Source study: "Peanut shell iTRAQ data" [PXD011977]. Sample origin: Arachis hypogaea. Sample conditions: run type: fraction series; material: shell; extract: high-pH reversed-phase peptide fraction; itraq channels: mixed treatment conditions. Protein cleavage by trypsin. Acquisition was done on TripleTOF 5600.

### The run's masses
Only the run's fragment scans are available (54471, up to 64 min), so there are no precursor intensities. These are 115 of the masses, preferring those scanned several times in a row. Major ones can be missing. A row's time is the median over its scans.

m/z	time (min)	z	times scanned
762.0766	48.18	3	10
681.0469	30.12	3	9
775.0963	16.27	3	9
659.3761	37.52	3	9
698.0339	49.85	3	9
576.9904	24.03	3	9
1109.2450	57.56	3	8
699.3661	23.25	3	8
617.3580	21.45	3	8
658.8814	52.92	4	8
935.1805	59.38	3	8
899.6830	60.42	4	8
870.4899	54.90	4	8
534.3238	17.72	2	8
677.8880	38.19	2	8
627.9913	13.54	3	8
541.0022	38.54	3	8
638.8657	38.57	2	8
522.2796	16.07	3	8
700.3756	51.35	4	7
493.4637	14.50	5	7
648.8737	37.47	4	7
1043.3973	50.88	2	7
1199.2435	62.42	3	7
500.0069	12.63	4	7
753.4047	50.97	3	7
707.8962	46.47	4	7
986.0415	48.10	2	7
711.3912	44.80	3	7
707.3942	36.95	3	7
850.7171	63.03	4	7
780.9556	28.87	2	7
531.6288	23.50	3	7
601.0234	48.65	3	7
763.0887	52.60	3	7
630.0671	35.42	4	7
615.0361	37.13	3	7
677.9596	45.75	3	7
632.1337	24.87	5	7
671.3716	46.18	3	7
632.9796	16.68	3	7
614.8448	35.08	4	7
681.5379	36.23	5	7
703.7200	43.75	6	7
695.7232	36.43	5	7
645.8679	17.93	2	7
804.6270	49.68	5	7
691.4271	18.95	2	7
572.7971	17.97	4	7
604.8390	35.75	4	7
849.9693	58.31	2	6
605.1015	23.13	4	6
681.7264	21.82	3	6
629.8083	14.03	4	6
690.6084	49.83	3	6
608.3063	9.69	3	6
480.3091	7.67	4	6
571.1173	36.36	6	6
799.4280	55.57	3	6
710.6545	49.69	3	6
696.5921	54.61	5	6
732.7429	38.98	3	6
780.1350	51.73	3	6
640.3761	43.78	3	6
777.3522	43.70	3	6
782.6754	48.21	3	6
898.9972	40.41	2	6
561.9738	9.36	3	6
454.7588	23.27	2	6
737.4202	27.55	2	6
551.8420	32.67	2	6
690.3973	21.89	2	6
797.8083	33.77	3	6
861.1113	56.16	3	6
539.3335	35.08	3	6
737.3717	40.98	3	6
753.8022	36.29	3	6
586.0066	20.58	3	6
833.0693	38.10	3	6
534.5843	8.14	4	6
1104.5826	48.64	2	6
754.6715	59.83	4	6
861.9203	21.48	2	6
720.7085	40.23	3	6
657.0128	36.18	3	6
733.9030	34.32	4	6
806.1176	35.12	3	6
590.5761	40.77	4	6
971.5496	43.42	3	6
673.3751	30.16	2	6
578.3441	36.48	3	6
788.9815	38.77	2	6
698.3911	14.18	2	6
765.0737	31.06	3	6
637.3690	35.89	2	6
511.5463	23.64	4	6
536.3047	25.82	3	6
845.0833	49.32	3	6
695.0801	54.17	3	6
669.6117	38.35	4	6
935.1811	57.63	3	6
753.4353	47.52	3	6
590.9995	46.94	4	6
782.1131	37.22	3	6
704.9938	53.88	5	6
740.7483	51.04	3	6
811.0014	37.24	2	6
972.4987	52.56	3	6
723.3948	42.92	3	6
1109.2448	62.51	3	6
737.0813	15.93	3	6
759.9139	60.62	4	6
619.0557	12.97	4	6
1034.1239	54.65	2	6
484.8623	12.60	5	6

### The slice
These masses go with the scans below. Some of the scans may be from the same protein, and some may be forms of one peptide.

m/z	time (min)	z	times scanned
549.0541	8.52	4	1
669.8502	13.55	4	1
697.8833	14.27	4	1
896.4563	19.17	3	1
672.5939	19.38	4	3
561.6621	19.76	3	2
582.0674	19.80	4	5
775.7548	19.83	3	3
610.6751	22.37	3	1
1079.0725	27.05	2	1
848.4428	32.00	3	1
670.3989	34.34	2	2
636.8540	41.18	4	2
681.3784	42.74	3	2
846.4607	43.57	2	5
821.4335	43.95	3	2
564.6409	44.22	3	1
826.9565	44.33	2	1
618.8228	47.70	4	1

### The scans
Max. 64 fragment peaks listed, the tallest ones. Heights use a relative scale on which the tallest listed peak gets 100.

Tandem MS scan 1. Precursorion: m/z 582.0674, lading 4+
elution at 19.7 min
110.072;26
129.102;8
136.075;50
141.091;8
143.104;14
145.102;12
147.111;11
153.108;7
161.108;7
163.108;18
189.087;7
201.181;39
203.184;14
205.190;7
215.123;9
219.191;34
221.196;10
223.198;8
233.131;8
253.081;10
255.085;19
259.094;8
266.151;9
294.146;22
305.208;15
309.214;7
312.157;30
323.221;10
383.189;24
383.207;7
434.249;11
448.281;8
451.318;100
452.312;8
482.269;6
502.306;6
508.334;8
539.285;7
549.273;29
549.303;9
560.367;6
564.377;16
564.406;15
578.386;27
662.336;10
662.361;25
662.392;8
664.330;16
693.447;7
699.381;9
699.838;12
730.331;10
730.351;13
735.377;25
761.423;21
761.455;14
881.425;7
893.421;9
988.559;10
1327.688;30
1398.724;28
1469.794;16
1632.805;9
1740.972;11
Ions assigned:
- imm(H), 110.072
- imm(Y), 136.075
- b(1), 434.249
- y(1), 451.318
- b(2), 549.273
- y(2), 564.406
- b(3), 662.361
- b(9)^2, 664.330
- y(3), 693.447
- b(11)^2, 735.377
- b(4), 761.423
- b(13)^2, 881.425
- b(6), 988.559
- b(9), 1327.688
- b(10), 1398.724
- b(12), 1632.805
Best match: [iTRAQ8plex]-EDLVVQSHDAAYEIK[iTRAQ8plex] (firm, 99%)

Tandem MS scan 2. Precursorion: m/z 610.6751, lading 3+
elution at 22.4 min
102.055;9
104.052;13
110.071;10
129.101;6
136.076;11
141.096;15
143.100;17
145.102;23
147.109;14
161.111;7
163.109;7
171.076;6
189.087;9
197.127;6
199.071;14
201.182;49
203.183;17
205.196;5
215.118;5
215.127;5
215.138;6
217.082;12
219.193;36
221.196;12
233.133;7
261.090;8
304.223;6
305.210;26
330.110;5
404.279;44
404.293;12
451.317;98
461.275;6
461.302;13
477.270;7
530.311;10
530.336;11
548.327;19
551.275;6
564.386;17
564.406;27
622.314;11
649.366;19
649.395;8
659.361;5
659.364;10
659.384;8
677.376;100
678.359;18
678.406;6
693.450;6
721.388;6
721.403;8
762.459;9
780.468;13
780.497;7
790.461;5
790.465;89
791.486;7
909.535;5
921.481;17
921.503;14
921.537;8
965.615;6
Ions assigned:
- imm(E), 102.055
- imm(M), 104.052
- intact tag, 305.210
- b(1), 404.279
- y(1), 451.317
- b(2), 461.302
- b(3), 548.327
- y(2), 564.406
- b(4)-18, 659.364
- b(4), 677.376
- y(3), 693.450
- y(4)-18, 762.459
- y(4), 780.468
- b(5), 790.461
- y(5), 909.535
- b(6), 921.503
Best match: [iTRAQ8plex]-VGSELMESEIK[iTRAQ8plex] (firm, 99%)

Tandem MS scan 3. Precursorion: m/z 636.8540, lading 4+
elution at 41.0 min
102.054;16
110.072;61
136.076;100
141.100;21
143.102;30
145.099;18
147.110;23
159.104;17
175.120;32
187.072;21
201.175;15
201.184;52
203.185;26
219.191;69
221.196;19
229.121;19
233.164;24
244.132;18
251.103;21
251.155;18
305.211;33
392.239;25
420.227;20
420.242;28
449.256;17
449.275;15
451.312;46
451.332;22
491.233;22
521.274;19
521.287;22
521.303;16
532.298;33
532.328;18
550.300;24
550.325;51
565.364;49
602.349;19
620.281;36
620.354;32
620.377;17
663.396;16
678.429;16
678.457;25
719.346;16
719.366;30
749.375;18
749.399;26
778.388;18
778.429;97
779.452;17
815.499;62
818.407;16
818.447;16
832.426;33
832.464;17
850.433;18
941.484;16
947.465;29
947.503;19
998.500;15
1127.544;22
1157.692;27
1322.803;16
Ions assigned:
- imm(E), 102.054
- imm(H), 110.072
- imm(Y), 136.076
- intact tag, 305.211
- b(1), 392.239
- b(2), 449.275
- y(1), 451.312
- b(3)-18, 532.298
- b(3), 550.325
- y(2), 565.364
- b(4), 663.396
- y(3), 678.457
- b(5), 778.429
- y(4), 815.499
- b(6), 941.484
- b(7), 998.500
- b(8), 1127.544
- y(8), 1157.692
Best match: [iTRAQ8plex]-SGTIDYGEFIAATVHLNK[iTRAQ8plex] (firm, 99%)
Probably mixed in: [iTRAQ8plex]-DTVETIEVVENMAR (3+, m/z 637.33): y(1) 175.120, b(2) 521.287, y(5) 620.281, b(3) 620.354, y(6) 719.346, b(4) 749.399

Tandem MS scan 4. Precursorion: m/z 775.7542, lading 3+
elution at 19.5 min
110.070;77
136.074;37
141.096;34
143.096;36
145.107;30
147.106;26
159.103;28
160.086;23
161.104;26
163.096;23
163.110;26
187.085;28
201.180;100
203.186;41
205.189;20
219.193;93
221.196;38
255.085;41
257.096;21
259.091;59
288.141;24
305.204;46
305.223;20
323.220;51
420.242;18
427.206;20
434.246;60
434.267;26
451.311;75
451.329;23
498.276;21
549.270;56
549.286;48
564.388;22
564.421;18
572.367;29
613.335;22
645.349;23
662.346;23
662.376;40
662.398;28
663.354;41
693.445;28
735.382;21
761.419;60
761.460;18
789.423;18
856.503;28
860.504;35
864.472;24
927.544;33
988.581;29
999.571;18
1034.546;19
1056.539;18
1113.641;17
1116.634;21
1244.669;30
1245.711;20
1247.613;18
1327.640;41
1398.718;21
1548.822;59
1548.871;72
Same neutral mass as scan 1, in a different charge state and at about the same time. Recurring here: scan 1's b(2), b(3), b(6), b(10), b(11)^2, y(1) and y(3).
Ions assigned:
- imm(H), 110.070
- imm(Y), 136.074
- y(4)-17^2, 420.242
- y(1), 451.311
- b(2), 549.286
- b(3), 662.376
- y(3), 693.445
- b(11)^2, 735.382
- y(4), 856.503
- b(5), 860.504
- y(5), 927.544
- b(6), 988.581
- b(10), 1398.718
Best match: [iTRAQ8plex]-EDLVVQSHDAAYEIK[iTRAQ8plex] (firm, 99%)

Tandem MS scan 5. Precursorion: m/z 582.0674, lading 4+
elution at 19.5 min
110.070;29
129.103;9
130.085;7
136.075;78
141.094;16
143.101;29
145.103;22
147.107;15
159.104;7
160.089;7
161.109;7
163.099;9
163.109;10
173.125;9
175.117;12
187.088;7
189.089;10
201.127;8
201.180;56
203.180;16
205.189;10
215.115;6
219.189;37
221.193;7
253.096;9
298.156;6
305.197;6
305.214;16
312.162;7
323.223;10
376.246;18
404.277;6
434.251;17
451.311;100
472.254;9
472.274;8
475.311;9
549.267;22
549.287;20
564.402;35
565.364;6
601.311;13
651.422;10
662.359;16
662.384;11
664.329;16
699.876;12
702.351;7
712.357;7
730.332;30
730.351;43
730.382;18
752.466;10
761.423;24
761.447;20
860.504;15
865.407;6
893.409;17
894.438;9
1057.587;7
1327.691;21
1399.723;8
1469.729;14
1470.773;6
Same precursor as scan 1 and at about the same time. Recurring here: scan 1's b(1), b(3), b(4), b(9), b(9)^2, y(1) and y(2).
Ions assigned:
- imm(H), 110.070
- imm(Y), 136.075
- b(1), 434.251
- y(1), 451.311
- b(2), 549.287
- y(2), 564.402
- b(3), 662.359
- b(9)^2, 664.329
- b(4), 761.423
- b(5), 860.504
- b(7)-18, 1057.587
- b(9), 1327.691
- b(11), 1469.729
Best match: [iTRAQ8plex]-EDLVVQSHDAAYEIK[iTRAQ8plex] (firm, 99%)

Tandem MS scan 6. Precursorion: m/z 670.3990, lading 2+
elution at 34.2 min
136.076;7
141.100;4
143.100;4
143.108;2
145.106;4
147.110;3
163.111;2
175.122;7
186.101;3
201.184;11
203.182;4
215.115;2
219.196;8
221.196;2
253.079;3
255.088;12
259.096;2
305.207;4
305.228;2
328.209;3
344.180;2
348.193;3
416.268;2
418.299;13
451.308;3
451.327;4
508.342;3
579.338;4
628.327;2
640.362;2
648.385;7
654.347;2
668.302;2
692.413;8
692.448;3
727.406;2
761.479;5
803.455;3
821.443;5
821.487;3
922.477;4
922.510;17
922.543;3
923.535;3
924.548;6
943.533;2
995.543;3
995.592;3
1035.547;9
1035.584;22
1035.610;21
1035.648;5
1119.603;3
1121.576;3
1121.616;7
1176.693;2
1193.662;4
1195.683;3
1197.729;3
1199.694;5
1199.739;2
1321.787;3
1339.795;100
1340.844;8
Ions assigned:
- imm(Y), 136.076
- y(1), 175.122
- y(2)-17, 215.115
- int LYA, 348.193
- y(4), 416.268
- b(1), 418.299
- y(5), 579.338
- b(3), 648.385
- y(6), 692.413
- b(4), 761.479
- y(7)-18, 803.455
- y(7), 821.443
- y(8), 922.510
- b(5), 924.548
- b(6), 995.592
- prec, 1339.795
Best match: [iTRAQ8plex]-LTELYALGR (firm, 99%)

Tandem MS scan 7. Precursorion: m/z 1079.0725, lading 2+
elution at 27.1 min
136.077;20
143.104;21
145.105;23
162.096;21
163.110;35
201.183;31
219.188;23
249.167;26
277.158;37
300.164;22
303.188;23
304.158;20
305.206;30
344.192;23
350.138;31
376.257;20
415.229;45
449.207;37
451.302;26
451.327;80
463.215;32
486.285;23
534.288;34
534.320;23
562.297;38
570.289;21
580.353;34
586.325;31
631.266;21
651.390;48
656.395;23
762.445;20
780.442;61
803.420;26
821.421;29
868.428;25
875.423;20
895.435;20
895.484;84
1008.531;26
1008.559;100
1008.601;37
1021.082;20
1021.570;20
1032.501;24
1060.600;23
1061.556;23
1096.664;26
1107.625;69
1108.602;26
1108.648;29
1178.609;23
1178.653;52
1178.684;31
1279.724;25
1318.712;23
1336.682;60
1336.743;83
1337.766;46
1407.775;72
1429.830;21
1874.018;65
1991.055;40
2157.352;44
Ions assigned:
- imm(Y), 136.077
- a(2), 249.167
- b(2), 277.158
- int YEG, 350.138
- int YEGV, 449.207
- y(1), 451.327
- b(4), 463.215
- b(5), 562.297
- y(2), 580.353
- y(3), 651.390
- y(4)-18, 762.445
- y(4), 780.442
- b(8), 821.421
- y(5), 895.484
- y(6), 1008.559
- b(11)-18, 1032.501
- y(7), 1107.625
- y(8), 1178.653
- y(9), 1279.724
- y(10)-18, 1318.712
- y(10), 1336.743
- y(11), 1407.775
Best match: LYEGVSTAGTAVLDEAEK[iTRAQ8plex] (firm, 99%)

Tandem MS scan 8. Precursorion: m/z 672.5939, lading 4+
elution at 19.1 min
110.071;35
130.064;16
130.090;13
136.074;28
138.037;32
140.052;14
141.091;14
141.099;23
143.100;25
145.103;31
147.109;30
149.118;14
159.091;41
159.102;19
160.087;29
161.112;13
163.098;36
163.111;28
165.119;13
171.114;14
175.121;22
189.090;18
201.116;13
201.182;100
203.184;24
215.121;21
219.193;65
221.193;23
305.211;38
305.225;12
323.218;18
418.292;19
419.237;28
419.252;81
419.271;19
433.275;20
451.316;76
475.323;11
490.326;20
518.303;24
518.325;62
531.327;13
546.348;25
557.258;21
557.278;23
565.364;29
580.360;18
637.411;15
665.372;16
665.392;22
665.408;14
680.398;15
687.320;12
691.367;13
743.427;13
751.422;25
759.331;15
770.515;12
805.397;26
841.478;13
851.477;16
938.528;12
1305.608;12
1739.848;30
Ions assigned:
- imm(W), 159.091
- intact tag, 305.211
- b(1), 419.252
- y(1), 451.316
- a(2), 490.326
- b(2), 518.325
- y(2), 565.364
- b(3), 665.392
- y(3), 680.398
- y(4), 751.422
- b(11)^2, 805.397
- b(4), 851.477
Best match: [iTRAQ8plex]-NVFWSN[Deamidated]GREVDEPTADNK[iTRAQ8plex] (good, 85%)

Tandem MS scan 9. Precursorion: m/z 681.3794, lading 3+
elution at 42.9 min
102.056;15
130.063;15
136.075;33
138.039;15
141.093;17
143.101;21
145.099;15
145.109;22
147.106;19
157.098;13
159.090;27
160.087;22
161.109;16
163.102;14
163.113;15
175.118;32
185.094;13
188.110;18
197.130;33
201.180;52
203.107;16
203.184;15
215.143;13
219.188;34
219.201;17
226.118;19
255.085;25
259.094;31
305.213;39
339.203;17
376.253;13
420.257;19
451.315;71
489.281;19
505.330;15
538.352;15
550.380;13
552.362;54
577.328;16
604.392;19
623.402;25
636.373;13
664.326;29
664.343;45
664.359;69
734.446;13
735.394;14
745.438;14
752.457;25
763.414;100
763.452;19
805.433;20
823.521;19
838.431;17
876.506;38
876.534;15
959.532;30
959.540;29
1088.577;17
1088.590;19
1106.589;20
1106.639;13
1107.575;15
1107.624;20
Ions assigned:
- imm(E), 102.056
- intact tag, 305.213
- y(1), 451.315
- y(2), 552.362
- y(3), 623.402
- b(3), 664.343
- y(4)-18, 734.446
- y(11)-18^2, 745.438
- y(4), 752.457
- b(4), 763.414
- b(5), 876.506
- b(6)-18, 959.532
- b(7)-18, 1088.577
- b(7), 1106.589
Best match: [iTRAQ8plex]-TEEVITEIAEATK[iTRAQ8plex] (good, 90%)

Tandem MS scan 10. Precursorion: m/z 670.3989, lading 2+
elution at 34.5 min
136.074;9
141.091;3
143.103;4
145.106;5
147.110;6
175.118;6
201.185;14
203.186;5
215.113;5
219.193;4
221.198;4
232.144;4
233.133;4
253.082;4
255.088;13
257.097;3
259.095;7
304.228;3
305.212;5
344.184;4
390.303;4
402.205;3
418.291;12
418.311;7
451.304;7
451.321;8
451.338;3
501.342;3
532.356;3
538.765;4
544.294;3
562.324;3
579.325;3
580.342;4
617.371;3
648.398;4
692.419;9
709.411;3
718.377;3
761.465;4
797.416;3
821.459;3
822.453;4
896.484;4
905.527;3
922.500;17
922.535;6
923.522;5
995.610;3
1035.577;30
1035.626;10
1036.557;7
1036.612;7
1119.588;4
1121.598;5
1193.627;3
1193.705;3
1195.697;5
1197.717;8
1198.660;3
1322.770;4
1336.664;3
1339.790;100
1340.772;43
The same precursor as scan 6 and at about the same time. Shared peaks include that scan's b(1), b(3), b(4), y(1), y(5), y(6), y(7) and y(8).
Ions assigned:
- imm(Y), 136.074
- y(1), 175.118
- y(2)-17, 215.113
- y(2), 232.144
- intact tag, 305.212
- a(1), 390.303
- b(1), 418.291
- b(2)-18, 501.342
- y(5), 579.325
- b(3), 648.398
- y(6), 692.419
- b(4), 761.465
- y(7), 821.459
- y(8), 922.500
- prec, 1339.790
Best match: [iTRAQ8plex]-LTELYALGR (firm, 99%)

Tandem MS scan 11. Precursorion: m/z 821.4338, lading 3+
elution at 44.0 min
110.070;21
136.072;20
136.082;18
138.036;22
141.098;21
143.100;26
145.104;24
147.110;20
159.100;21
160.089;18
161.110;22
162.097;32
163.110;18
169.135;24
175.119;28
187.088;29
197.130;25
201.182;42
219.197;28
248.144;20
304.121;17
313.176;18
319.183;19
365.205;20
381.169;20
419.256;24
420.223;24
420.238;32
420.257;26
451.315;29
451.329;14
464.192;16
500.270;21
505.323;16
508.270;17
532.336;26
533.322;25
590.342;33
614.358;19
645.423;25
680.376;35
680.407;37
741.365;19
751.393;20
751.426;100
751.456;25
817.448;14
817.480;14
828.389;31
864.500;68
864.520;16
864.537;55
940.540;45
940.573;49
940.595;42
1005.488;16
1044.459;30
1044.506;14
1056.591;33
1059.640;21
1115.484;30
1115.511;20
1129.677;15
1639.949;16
Ions assigned:
- y(3)^2, 160.089
- y(1), 175.119
- y(4), 420.223
- b(1), 420.238
- a(2), 505.323
- b(2), 533.322
- y(7), 741.365
- b(4), 751.426
- y(8), 828.389
- b(5), 864.520
- y(10), 1044.459
- y(11), 1115.484
- b(8)-18, 1129.677
Best match: [iTRAQ8plex]-DIFAIPVSTVASESSFSTSGR (firm, 99%)

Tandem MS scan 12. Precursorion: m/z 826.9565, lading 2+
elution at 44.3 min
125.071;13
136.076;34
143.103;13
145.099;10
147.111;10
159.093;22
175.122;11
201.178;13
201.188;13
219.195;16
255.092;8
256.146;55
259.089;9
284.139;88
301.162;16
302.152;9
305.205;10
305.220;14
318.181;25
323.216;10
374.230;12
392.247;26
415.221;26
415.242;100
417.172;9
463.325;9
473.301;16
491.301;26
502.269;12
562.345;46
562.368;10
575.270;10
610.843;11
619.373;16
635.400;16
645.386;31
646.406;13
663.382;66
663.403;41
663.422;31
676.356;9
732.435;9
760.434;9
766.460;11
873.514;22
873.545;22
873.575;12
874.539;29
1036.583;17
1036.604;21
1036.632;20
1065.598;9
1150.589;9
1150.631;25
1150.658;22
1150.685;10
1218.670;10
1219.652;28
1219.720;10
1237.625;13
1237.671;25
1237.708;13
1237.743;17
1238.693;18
Ions assigned:
- imm(Y), 136.076
- imm(W), 159.093
- y(2), 318.181
- b(1), 392.247
- y(3), 415.242
- a(2), 463.325
- b(2)-18, 473.301
- y(4), 502.269
- b(3), 562.345
- b(4)-18, 645.386
- b(4), 663.403
- b(6), 873.545
- b(7), 1036.604
- b(8), 1150.631
- b(9)-18, 1219.652
- b(9), 1237.671
Best match: [iTRAQ8plex]-SVATPIYNSPWL with an M+1 precursor (firm, 99%)

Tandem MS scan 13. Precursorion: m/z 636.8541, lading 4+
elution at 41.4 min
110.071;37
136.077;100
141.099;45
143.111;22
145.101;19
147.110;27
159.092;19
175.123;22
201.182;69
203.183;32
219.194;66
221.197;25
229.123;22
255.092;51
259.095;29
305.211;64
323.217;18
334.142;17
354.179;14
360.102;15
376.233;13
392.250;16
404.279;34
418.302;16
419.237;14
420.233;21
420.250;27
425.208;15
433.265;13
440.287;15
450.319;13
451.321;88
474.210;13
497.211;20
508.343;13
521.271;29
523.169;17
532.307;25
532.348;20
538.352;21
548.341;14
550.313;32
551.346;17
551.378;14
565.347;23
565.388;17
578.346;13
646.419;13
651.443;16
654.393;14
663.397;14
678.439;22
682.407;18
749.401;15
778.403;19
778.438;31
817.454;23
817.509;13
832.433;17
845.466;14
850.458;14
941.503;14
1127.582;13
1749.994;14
Same precursor as scan 3 and at about the same time. Recurring here: scan 3's b(3), b(4), b(5), b(6) and y(1).
Ions assigned:
- imm(H), 110.071
- imm(Y), 136.077
- int GEF, 334.142
- b(1), 392.250
- y(1), 451.321
- b(3)-18, 532.307
- y(2)-17, 548.341
- b(3), 550.313
- b(4), 663.397
- y(3), 678.439
- b(5), 778.438
- b(6), 941.503
- b(8), 1127.582
- y(13)-17, 1749.994
Best match: [iTRAQ8plex]-SGTIDYGEFIAATVHLNK[iTRAQ8plex] (good, 90%)

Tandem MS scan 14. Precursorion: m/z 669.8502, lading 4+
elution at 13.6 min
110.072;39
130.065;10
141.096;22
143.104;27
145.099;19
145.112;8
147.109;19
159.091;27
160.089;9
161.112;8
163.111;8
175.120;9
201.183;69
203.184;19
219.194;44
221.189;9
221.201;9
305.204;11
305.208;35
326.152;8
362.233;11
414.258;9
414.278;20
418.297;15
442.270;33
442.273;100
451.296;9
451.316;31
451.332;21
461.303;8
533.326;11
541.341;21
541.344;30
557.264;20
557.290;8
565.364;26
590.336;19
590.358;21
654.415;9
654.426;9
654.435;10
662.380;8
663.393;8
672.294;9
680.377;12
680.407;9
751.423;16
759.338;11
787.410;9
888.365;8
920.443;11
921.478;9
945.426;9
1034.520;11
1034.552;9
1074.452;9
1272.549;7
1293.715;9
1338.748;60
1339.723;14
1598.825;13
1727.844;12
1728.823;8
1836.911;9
Ions assigned:
- imm(H), 110.072
- imm(W), 159.091
- a(1), 414.278
- b(1), 442.273
- y(1), 451.316
- b(2), 541.341
- y(2), 565.364
- b(3), 654.426
- y(3)-18, 662.380
- y(3), 680.377
- y(4), 751.423
- b(11), 1598.825
- b(12), 1727.844
- y(14), 1836.911
Best match: [iTRAQ8plex]-HVLWSN[Deamidated]GREVDEPTADNK[iTRAQ8plex] (good, 85%)

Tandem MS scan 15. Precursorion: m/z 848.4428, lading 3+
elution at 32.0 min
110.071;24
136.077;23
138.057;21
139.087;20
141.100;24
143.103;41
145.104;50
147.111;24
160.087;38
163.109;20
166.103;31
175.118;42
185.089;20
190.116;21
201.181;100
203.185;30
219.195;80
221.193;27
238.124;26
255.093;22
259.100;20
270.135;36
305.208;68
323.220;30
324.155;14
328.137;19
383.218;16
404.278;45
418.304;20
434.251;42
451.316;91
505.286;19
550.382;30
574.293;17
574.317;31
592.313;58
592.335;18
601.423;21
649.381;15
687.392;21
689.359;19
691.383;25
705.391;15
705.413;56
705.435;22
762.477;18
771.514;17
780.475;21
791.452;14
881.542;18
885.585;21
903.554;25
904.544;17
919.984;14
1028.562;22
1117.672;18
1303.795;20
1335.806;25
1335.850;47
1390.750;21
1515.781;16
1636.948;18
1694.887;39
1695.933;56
Ions assigned:
- y(1), 175.118
- b(1), 434.251
- b(2), 505.286
- b(3)-18, 574.317
- b(3), 592.313
- b(4)-18, 687.392
- b(4), 705.413
- y(7), 771.514
- b(7), 1028.562
- y(14), 1515.781
Best match: [iTRAQ8plex]-EASLPPEPSSDDENAVTLLVR (good, 90%)

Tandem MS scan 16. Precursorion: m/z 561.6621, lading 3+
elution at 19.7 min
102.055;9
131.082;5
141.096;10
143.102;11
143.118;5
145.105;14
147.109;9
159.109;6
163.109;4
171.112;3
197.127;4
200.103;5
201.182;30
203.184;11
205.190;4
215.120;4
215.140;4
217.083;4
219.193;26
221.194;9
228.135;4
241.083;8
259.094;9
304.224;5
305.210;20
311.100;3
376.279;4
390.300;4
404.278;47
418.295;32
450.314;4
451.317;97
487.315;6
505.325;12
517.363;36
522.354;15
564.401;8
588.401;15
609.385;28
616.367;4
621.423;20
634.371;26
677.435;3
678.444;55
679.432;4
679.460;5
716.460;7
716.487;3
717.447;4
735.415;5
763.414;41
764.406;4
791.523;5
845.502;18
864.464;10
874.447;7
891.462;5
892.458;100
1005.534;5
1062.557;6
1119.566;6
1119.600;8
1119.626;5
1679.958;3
Ions assigned:
- imm(E), 102.055
- int IG-28, 143.118
- int IG, 171.112
- int SE, 217.083
- int IGG, 228.135
- int EE-18, 241.083
- int EE, 259.094
- intact tag, 305.210
- a(1), 390.300
- b(1), 418.295
- y(1), 451.317
- b(2)-18, 487.315
- b(2), 505.325
- y(2), 564.401
- b(3)-18, 616.367
- y(3), 621.423
- b(3), 634.371
- y(4), 678.444
- a(4), 735.415
- b(4), 763.414
- y(5), 791.523
- a(5), 864.464
- b(5)-18, 874.447
- b(5), 892.458
- b(6), 1005.534
- b(7), 1062.557
- b(8), 1119.600
Best match: [iTRAQ8plex]-LSEEEIGGLK[iTRAQ8plex] (firm, 99%)

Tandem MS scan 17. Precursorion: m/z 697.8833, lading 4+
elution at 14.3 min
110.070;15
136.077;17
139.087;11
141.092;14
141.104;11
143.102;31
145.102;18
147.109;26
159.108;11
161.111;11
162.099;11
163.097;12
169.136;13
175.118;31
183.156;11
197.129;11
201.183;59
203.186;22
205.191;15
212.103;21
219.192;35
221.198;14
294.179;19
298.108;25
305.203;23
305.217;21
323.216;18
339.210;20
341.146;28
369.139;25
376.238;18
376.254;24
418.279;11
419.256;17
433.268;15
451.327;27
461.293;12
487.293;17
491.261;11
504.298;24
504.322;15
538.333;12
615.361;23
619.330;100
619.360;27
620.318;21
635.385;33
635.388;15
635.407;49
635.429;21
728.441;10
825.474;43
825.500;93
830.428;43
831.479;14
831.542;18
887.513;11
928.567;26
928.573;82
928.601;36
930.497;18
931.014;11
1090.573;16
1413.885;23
Ions assigned:
- y(1), 175.118
- int GADP, 341.146
- b(1), 376.254
- b(2), 433.268
- y(5), 487.293
- b(3), 504.298
- y(6), 615.361
- b(4), 619.330
- y(7), 728.441
- y(8), 825.500
- b(6), 830.428
- y(15)^2, 930.497
- y(11), 1413.885
Best match: [iTRAQ8plex]-AGADPNVSDEDGVK[iTRAQ8plex]PIQVAAAR (firm, 99%)

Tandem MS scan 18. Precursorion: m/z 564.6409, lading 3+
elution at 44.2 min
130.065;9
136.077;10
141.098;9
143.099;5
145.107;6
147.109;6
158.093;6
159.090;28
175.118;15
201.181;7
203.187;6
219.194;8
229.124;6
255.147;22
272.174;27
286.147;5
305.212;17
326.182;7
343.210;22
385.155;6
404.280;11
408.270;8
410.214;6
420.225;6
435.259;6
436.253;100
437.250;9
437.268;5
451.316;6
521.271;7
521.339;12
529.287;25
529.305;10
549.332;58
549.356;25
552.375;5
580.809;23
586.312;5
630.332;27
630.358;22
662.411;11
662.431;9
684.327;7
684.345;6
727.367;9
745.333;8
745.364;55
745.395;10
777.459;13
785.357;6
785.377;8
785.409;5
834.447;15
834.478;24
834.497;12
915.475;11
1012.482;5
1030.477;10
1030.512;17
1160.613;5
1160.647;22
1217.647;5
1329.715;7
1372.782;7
Ions assigned:
- y(1)-17, 158.093
- imm(W), 159.090
- y(1), 175.118
- y(2)-17, 255.147
- y(2), 272.174
- intact tag, 305.212
- y(3)-17, 326.182
- y(3), 343.210
- b(1), 436.253
- a(2), 521.339
- y(4), 529.287
- b(2), 549.332
- y(5), 630.332
- b(3), 662.431
- y(6), 745.364
- b(4), 777.459
- b(5), 834.478
- y(8), 915.475
- y(9)-18, 1012.482
- y(9), 1030.512
Best match: [iTRAQ8plex]-MLIDGIDTWAPR (firm, 99%)

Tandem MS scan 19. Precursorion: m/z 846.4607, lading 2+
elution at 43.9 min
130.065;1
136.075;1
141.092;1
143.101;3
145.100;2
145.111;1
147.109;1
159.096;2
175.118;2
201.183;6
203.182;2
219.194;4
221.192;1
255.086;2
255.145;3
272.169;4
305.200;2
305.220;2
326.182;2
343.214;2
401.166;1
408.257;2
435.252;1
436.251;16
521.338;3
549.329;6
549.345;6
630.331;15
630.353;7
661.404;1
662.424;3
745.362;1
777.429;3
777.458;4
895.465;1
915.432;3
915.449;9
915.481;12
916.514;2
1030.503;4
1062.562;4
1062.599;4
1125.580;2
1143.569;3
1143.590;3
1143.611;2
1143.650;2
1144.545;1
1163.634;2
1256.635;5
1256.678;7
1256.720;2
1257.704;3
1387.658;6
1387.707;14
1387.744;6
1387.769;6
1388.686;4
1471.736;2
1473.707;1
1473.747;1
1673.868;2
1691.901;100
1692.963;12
Same neutral mass as scan 18, at another charge and at about the same time. The peaks in common include scan 18's b(4), y(1), y(2), y(3), y(5), y(6), y(8) and y(9).
Ions assigned:
- y(1), 175.118
- y(2)-17, 255.145
- y(2), 272.169
- y(3)-17, 326.182
- y(3), 343.214
- int DGID, 401.166
- a(1), 408.257
- b(1), 436.251
- a(2), 521.338
- b(2), 549.329
- y(5), 630.331
- b(3), 662.424
- y(6), 745.362
- b(4), 777.458
- y(8), 915.481
- y(9), 1030.503
- b(7), 1062.599
- y(10)-18, 1125.580
- y(10), 1143.569
- b(8), 1163.634
- y(11), 1256.678
Best match: [iTRAQ8plex]-MLIDGIDTWAPR (firm, 99%)

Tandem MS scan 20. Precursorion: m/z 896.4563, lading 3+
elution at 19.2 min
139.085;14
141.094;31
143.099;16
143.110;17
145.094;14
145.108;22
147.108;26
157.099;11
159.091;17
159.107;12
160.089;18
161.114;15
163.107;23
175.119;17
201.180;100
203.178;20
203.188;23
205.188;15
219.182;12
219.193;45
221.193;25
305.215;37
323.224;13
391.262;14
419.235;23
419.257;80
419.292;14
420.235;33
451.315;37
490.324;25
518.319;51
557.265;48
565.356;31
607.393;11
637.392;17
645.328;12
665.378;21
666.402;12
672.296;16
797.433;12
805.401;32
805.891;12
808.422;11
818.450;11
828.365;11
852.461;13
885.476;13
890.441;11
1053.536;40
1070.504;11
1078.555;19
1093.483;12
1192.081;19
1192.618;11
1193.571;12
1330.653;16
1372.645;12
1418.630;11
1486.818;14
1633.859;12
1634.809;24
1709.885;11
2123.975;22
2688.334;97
Same neutral mass as scan 8, in a different charge state and at about the same time. Recurring here: that scan's b(1), b(2), b(3), b(11)^2, y(1) and y(2).
Ions assigned:
- imm(W), 159.091
- a(1), 391.262
- b(1), 419.257
- y(1), 451.315
- a(2), 490.324
- b(2), 518.319
- y(2), 565.356
- a(3), 637.392
- b(3), 665.378
- b(11)^2, 805.401
- y(5), 852.461
- prec-18^3, 890.441
- b(6), 1053.536
- y(7), 1078.555
- y(8), 1193.571
- y(12), 1634.809
Best match: [iTRAQ8plex]-NVFWSN[Deamidated]GREVDEPTADNK[iTRAQ8plex] (fair, 80%)

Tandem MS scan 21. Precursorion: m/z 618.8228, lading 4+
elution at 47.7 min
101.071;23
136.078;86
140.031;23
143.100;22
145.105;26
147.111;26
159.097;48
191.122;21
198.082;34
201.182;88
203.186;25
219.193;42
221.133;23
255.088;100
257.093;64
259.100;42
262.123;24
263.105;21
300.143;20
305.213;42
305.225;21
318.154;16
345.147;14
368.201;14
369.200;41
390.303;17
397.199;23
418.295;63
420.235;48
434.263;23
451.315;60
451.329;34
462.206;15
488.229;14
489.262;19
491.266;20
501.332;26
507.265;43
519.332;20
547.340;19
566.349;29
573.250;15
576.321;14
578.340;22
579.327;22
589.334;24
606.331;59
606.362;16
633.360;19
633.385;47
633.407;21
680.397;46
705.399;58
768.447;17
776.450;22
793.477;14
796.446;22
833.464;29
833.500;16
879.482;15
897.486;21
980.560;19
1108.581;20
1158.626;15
Ions assigned:
- imm(Q), 101.071
- imm(Y), 136.078
- intact tag, 305.213
- a(1), 390.303
- b(1), 418.295
- y(1), 451.315
- b(2)-18, 501.332
- y(2), 566.349
- b(3), 633.385
- y(3), 680.397
- y(4)-17, 776.450
- y(4), 793.477
- b(4), 796.446
- b(5)-18, 879.482
- b(5), 897.486
- b(7), 1158.626
Best match: [iTRAQ8plex]-LTNYTFNFDQMLNDK[iTRAQ8plex] (firm, 99%)

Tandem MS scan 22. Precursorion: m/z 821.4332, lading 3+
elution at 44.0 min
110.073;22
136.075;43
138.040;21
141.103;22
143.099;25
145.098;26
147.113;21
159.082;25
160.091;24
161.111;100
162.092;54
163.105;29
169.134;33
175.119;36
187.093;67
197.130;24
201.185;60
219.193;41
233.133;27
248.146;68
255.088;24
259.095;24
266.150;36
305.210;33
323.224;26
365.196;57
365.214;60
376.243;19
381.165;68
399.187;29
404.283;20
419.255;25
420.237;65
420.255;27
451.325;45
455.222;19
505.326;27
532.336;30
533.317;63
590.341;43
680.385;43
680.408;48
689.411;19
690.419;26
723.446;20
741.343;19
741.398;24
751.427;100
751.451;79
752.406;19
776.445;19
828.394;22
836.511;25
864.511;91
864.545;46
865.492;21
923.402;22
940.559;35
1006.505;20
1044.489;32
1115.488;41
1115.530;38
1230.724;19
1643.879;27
The same precursor as scan 11 and at about the same time. The peaks in common include scan 11's b(1), b(2), b(4), b(5), y(1), y(3)^2, y(8) and y(11).
Ions assigned:
- y(3)^2, 160.091
- y(1), 175.119
- intact tag, 305.210
- b(1), 420.237
- a(2), 505.326
- b(2), 533.317
- b(3), 680.385
- y(7), 741.343
- b(4), 751.427
- y(8), 828.394
- a(5), 836.511
- b(5), 864.511
- y(11), 1115.488
- b(9)-18, 1230.724
Best match: [iTRAQ8plex]-DIFAIPVSTVASESSFSTSGR (firm, 99%)

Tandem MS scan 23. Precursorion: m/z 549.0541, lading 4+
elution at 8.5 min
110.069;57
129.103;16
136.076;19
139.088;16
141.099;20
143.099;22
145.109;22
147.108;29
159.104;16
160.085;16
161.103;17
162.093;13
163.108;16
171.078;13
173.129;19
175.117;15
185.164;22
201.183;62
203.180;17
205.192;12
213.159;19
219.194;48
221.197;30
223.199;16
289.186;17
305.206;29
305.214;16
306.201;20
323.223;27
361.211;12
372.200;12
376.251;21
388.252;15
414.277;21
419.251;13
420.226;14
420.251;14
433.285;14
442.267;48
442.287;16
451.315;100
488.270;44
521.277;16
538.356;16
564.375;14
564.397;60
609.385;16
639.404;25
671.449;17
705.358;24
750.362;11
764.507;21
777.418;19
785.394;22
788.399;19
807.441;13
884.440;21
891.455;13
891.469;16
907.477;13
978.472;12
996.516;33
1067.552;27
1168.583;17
Ions assigned:
- imm(H), 110.069
- intact tag, 305.214
- a(1), 414.277
- b(1), 442.267
- y(1), 451.315
- y(2), 564.397
- b(12)-17^2, 750.362
- y(4), 764.507
- b(7)-18, 996.516
- b(8)-18, 1067.552
- b(9)-18, 1168.583
Best match: [iTRAQ8plex]-HPAESTSATNESILK[iTRAQ8plex] (good, 90%)

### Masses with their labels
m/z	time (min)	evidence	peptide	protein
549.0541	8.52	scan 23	[iTRAQ8plex]-HPAESTSATNESILK[iTRAQ8plex]	Pyruvate kinase (A0A445E7K7)
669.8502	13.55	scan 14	[iTRAQ8plex]-HVLWSN[Deamidated]GREVDEPTADNK[iTRAQ8plex]	a variant or close relative of Allene oxide synthase (A0A445E3T0)
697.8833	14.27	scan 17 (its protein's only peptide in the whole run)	[iTRAQ8plex]-AGADPNVSDEDGVK[iTRAQ8plex]PIQVAAAR	Serine/threonine-protein kinase BSK1-like TPR repeats domain-containing protein (A0A445CNZ8) (rests on one peptide)
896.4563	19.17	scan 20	[iTRAQ8plex]-NVFWSN[Deamidated]GREVDEPTADNK[iTRAQ8plex] (uncertain)	Allene oxide synthase (A0A445E3T0), if the peptide is right
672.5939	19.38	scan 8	[iTRAQ8plex]-NVFWSN[Deamidated]GREVDEPTADNK[iTRAQ8plex]	Allene oxide synthase (A0A445E3T0)
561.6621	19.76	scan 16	[iTRAQ8plex]-LSEEEIGGLK[iTRAQ8plex]	non-specific serine/threonine protein kinase (A0A445DT14)
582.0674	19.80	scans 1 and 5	[iTRAQ8plex]-EDLVVQSHDAAYEIK[iTRAQ8plex]	Allene oxide synthase (A0A445E3T0)
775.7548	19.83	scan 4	[iTRAQ8plex]-EDLVVQSHDAAYEIK[iTRAQ8plex]	Allene oxide synthase (A0A445E3T0)
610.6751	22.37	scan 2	[iTRAQ8plex]-VGSELMESEIK[iTRAQ8plex]	non-specific serine/threonine protein kinase (A0A445DT14)
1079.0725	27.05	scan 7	LYEGVSTAGTAVLDEAEK[iTRAQ8plex]	Allene oxide synthase (A0A445E3T0)
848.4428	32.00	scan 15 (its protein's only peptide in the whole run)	[iTRAQ8plex]-EASLPPEPSSDDENAVTLLVR	UBX domain-containing protein (A0A444Z952) (rests on one peptide)
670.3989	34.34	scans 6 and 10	[iTRAQ8plex]-LTELYALGR	non-specific serine/threonine protein kinase (A0A445DT14)
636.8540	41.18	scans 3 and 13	[iTRAQ8plex]-SGTIDYGEFIAATVHLNK[iTRAQ8plex]	non-specific serine/threonine protein kinase (A0A445DT14)
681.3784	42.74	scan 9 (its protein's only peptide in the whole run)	[iTRAQ8plex]-TEEVITEIAEATK[iTRAQ8plex]	Aldehyde dehydrogenase 1 (A0A445D2H9) (rests on one peptide)
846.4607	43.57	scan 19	[iTRAQ8plex]-MLIDGIDTWAPR	arginine--tRNA ligase (A0A444YC37)
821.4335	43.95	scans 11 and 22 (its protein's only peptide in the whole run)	[iTRAQ8plex]-DIFAIPVSTVASESSFSTSGR	BED-type domain-containing protein (A0A445ETL9) (rests on one peptide)
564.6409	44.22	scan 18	[iTRAQ8plex]-MLIDGIDTWAPR	arginine--tRNA ligase (A0A444YC37)
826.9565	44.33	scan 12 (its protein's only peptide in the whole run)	[iTRAQ8plex]-SVATPIYNSPWL with an M+1 precursor	Aldehyde dehydrogenase 1 (A0A445D2H9) (rests on one peptide)
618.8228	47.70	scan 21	[iTRAQ8plex]-LTNYTFNFDQMLNDK[iTRAQ8plex]	arginine--tRNA ligase (A0A444YC37)

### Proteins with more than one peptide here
- Scans 1, 4, 5, 7, 8 and 14: 4 peptides of Allene oxide synthase (Ahy_A03g016596, A0A445E3T0) or of its close relatives. Scan 20 may belong here too.
- Scans 2, 3, 6, 10, 13 and 16: 4 peptides of non-specific serine/threonine protein kinase (Ahy_A03g012312, A0A445DT14). These scans cover residues 24-32, 326-335, 361-371 and 382-399 of its 501 residues.
- Scans 9 and 12: 2 peptides of Aldehyde dehydrogenase 1 (Ahy_A05g023129, A0A445D2H9). These scans cover residues 50-62 and 495-506 of its 506 residues.
- Scans 18, 19 and 21: 2 peptides of arginine--tRNA ligase (Ahy_B07g087421, A0A444YC37). These scans cover residues 171-182 and 511-525 of its 648 residues.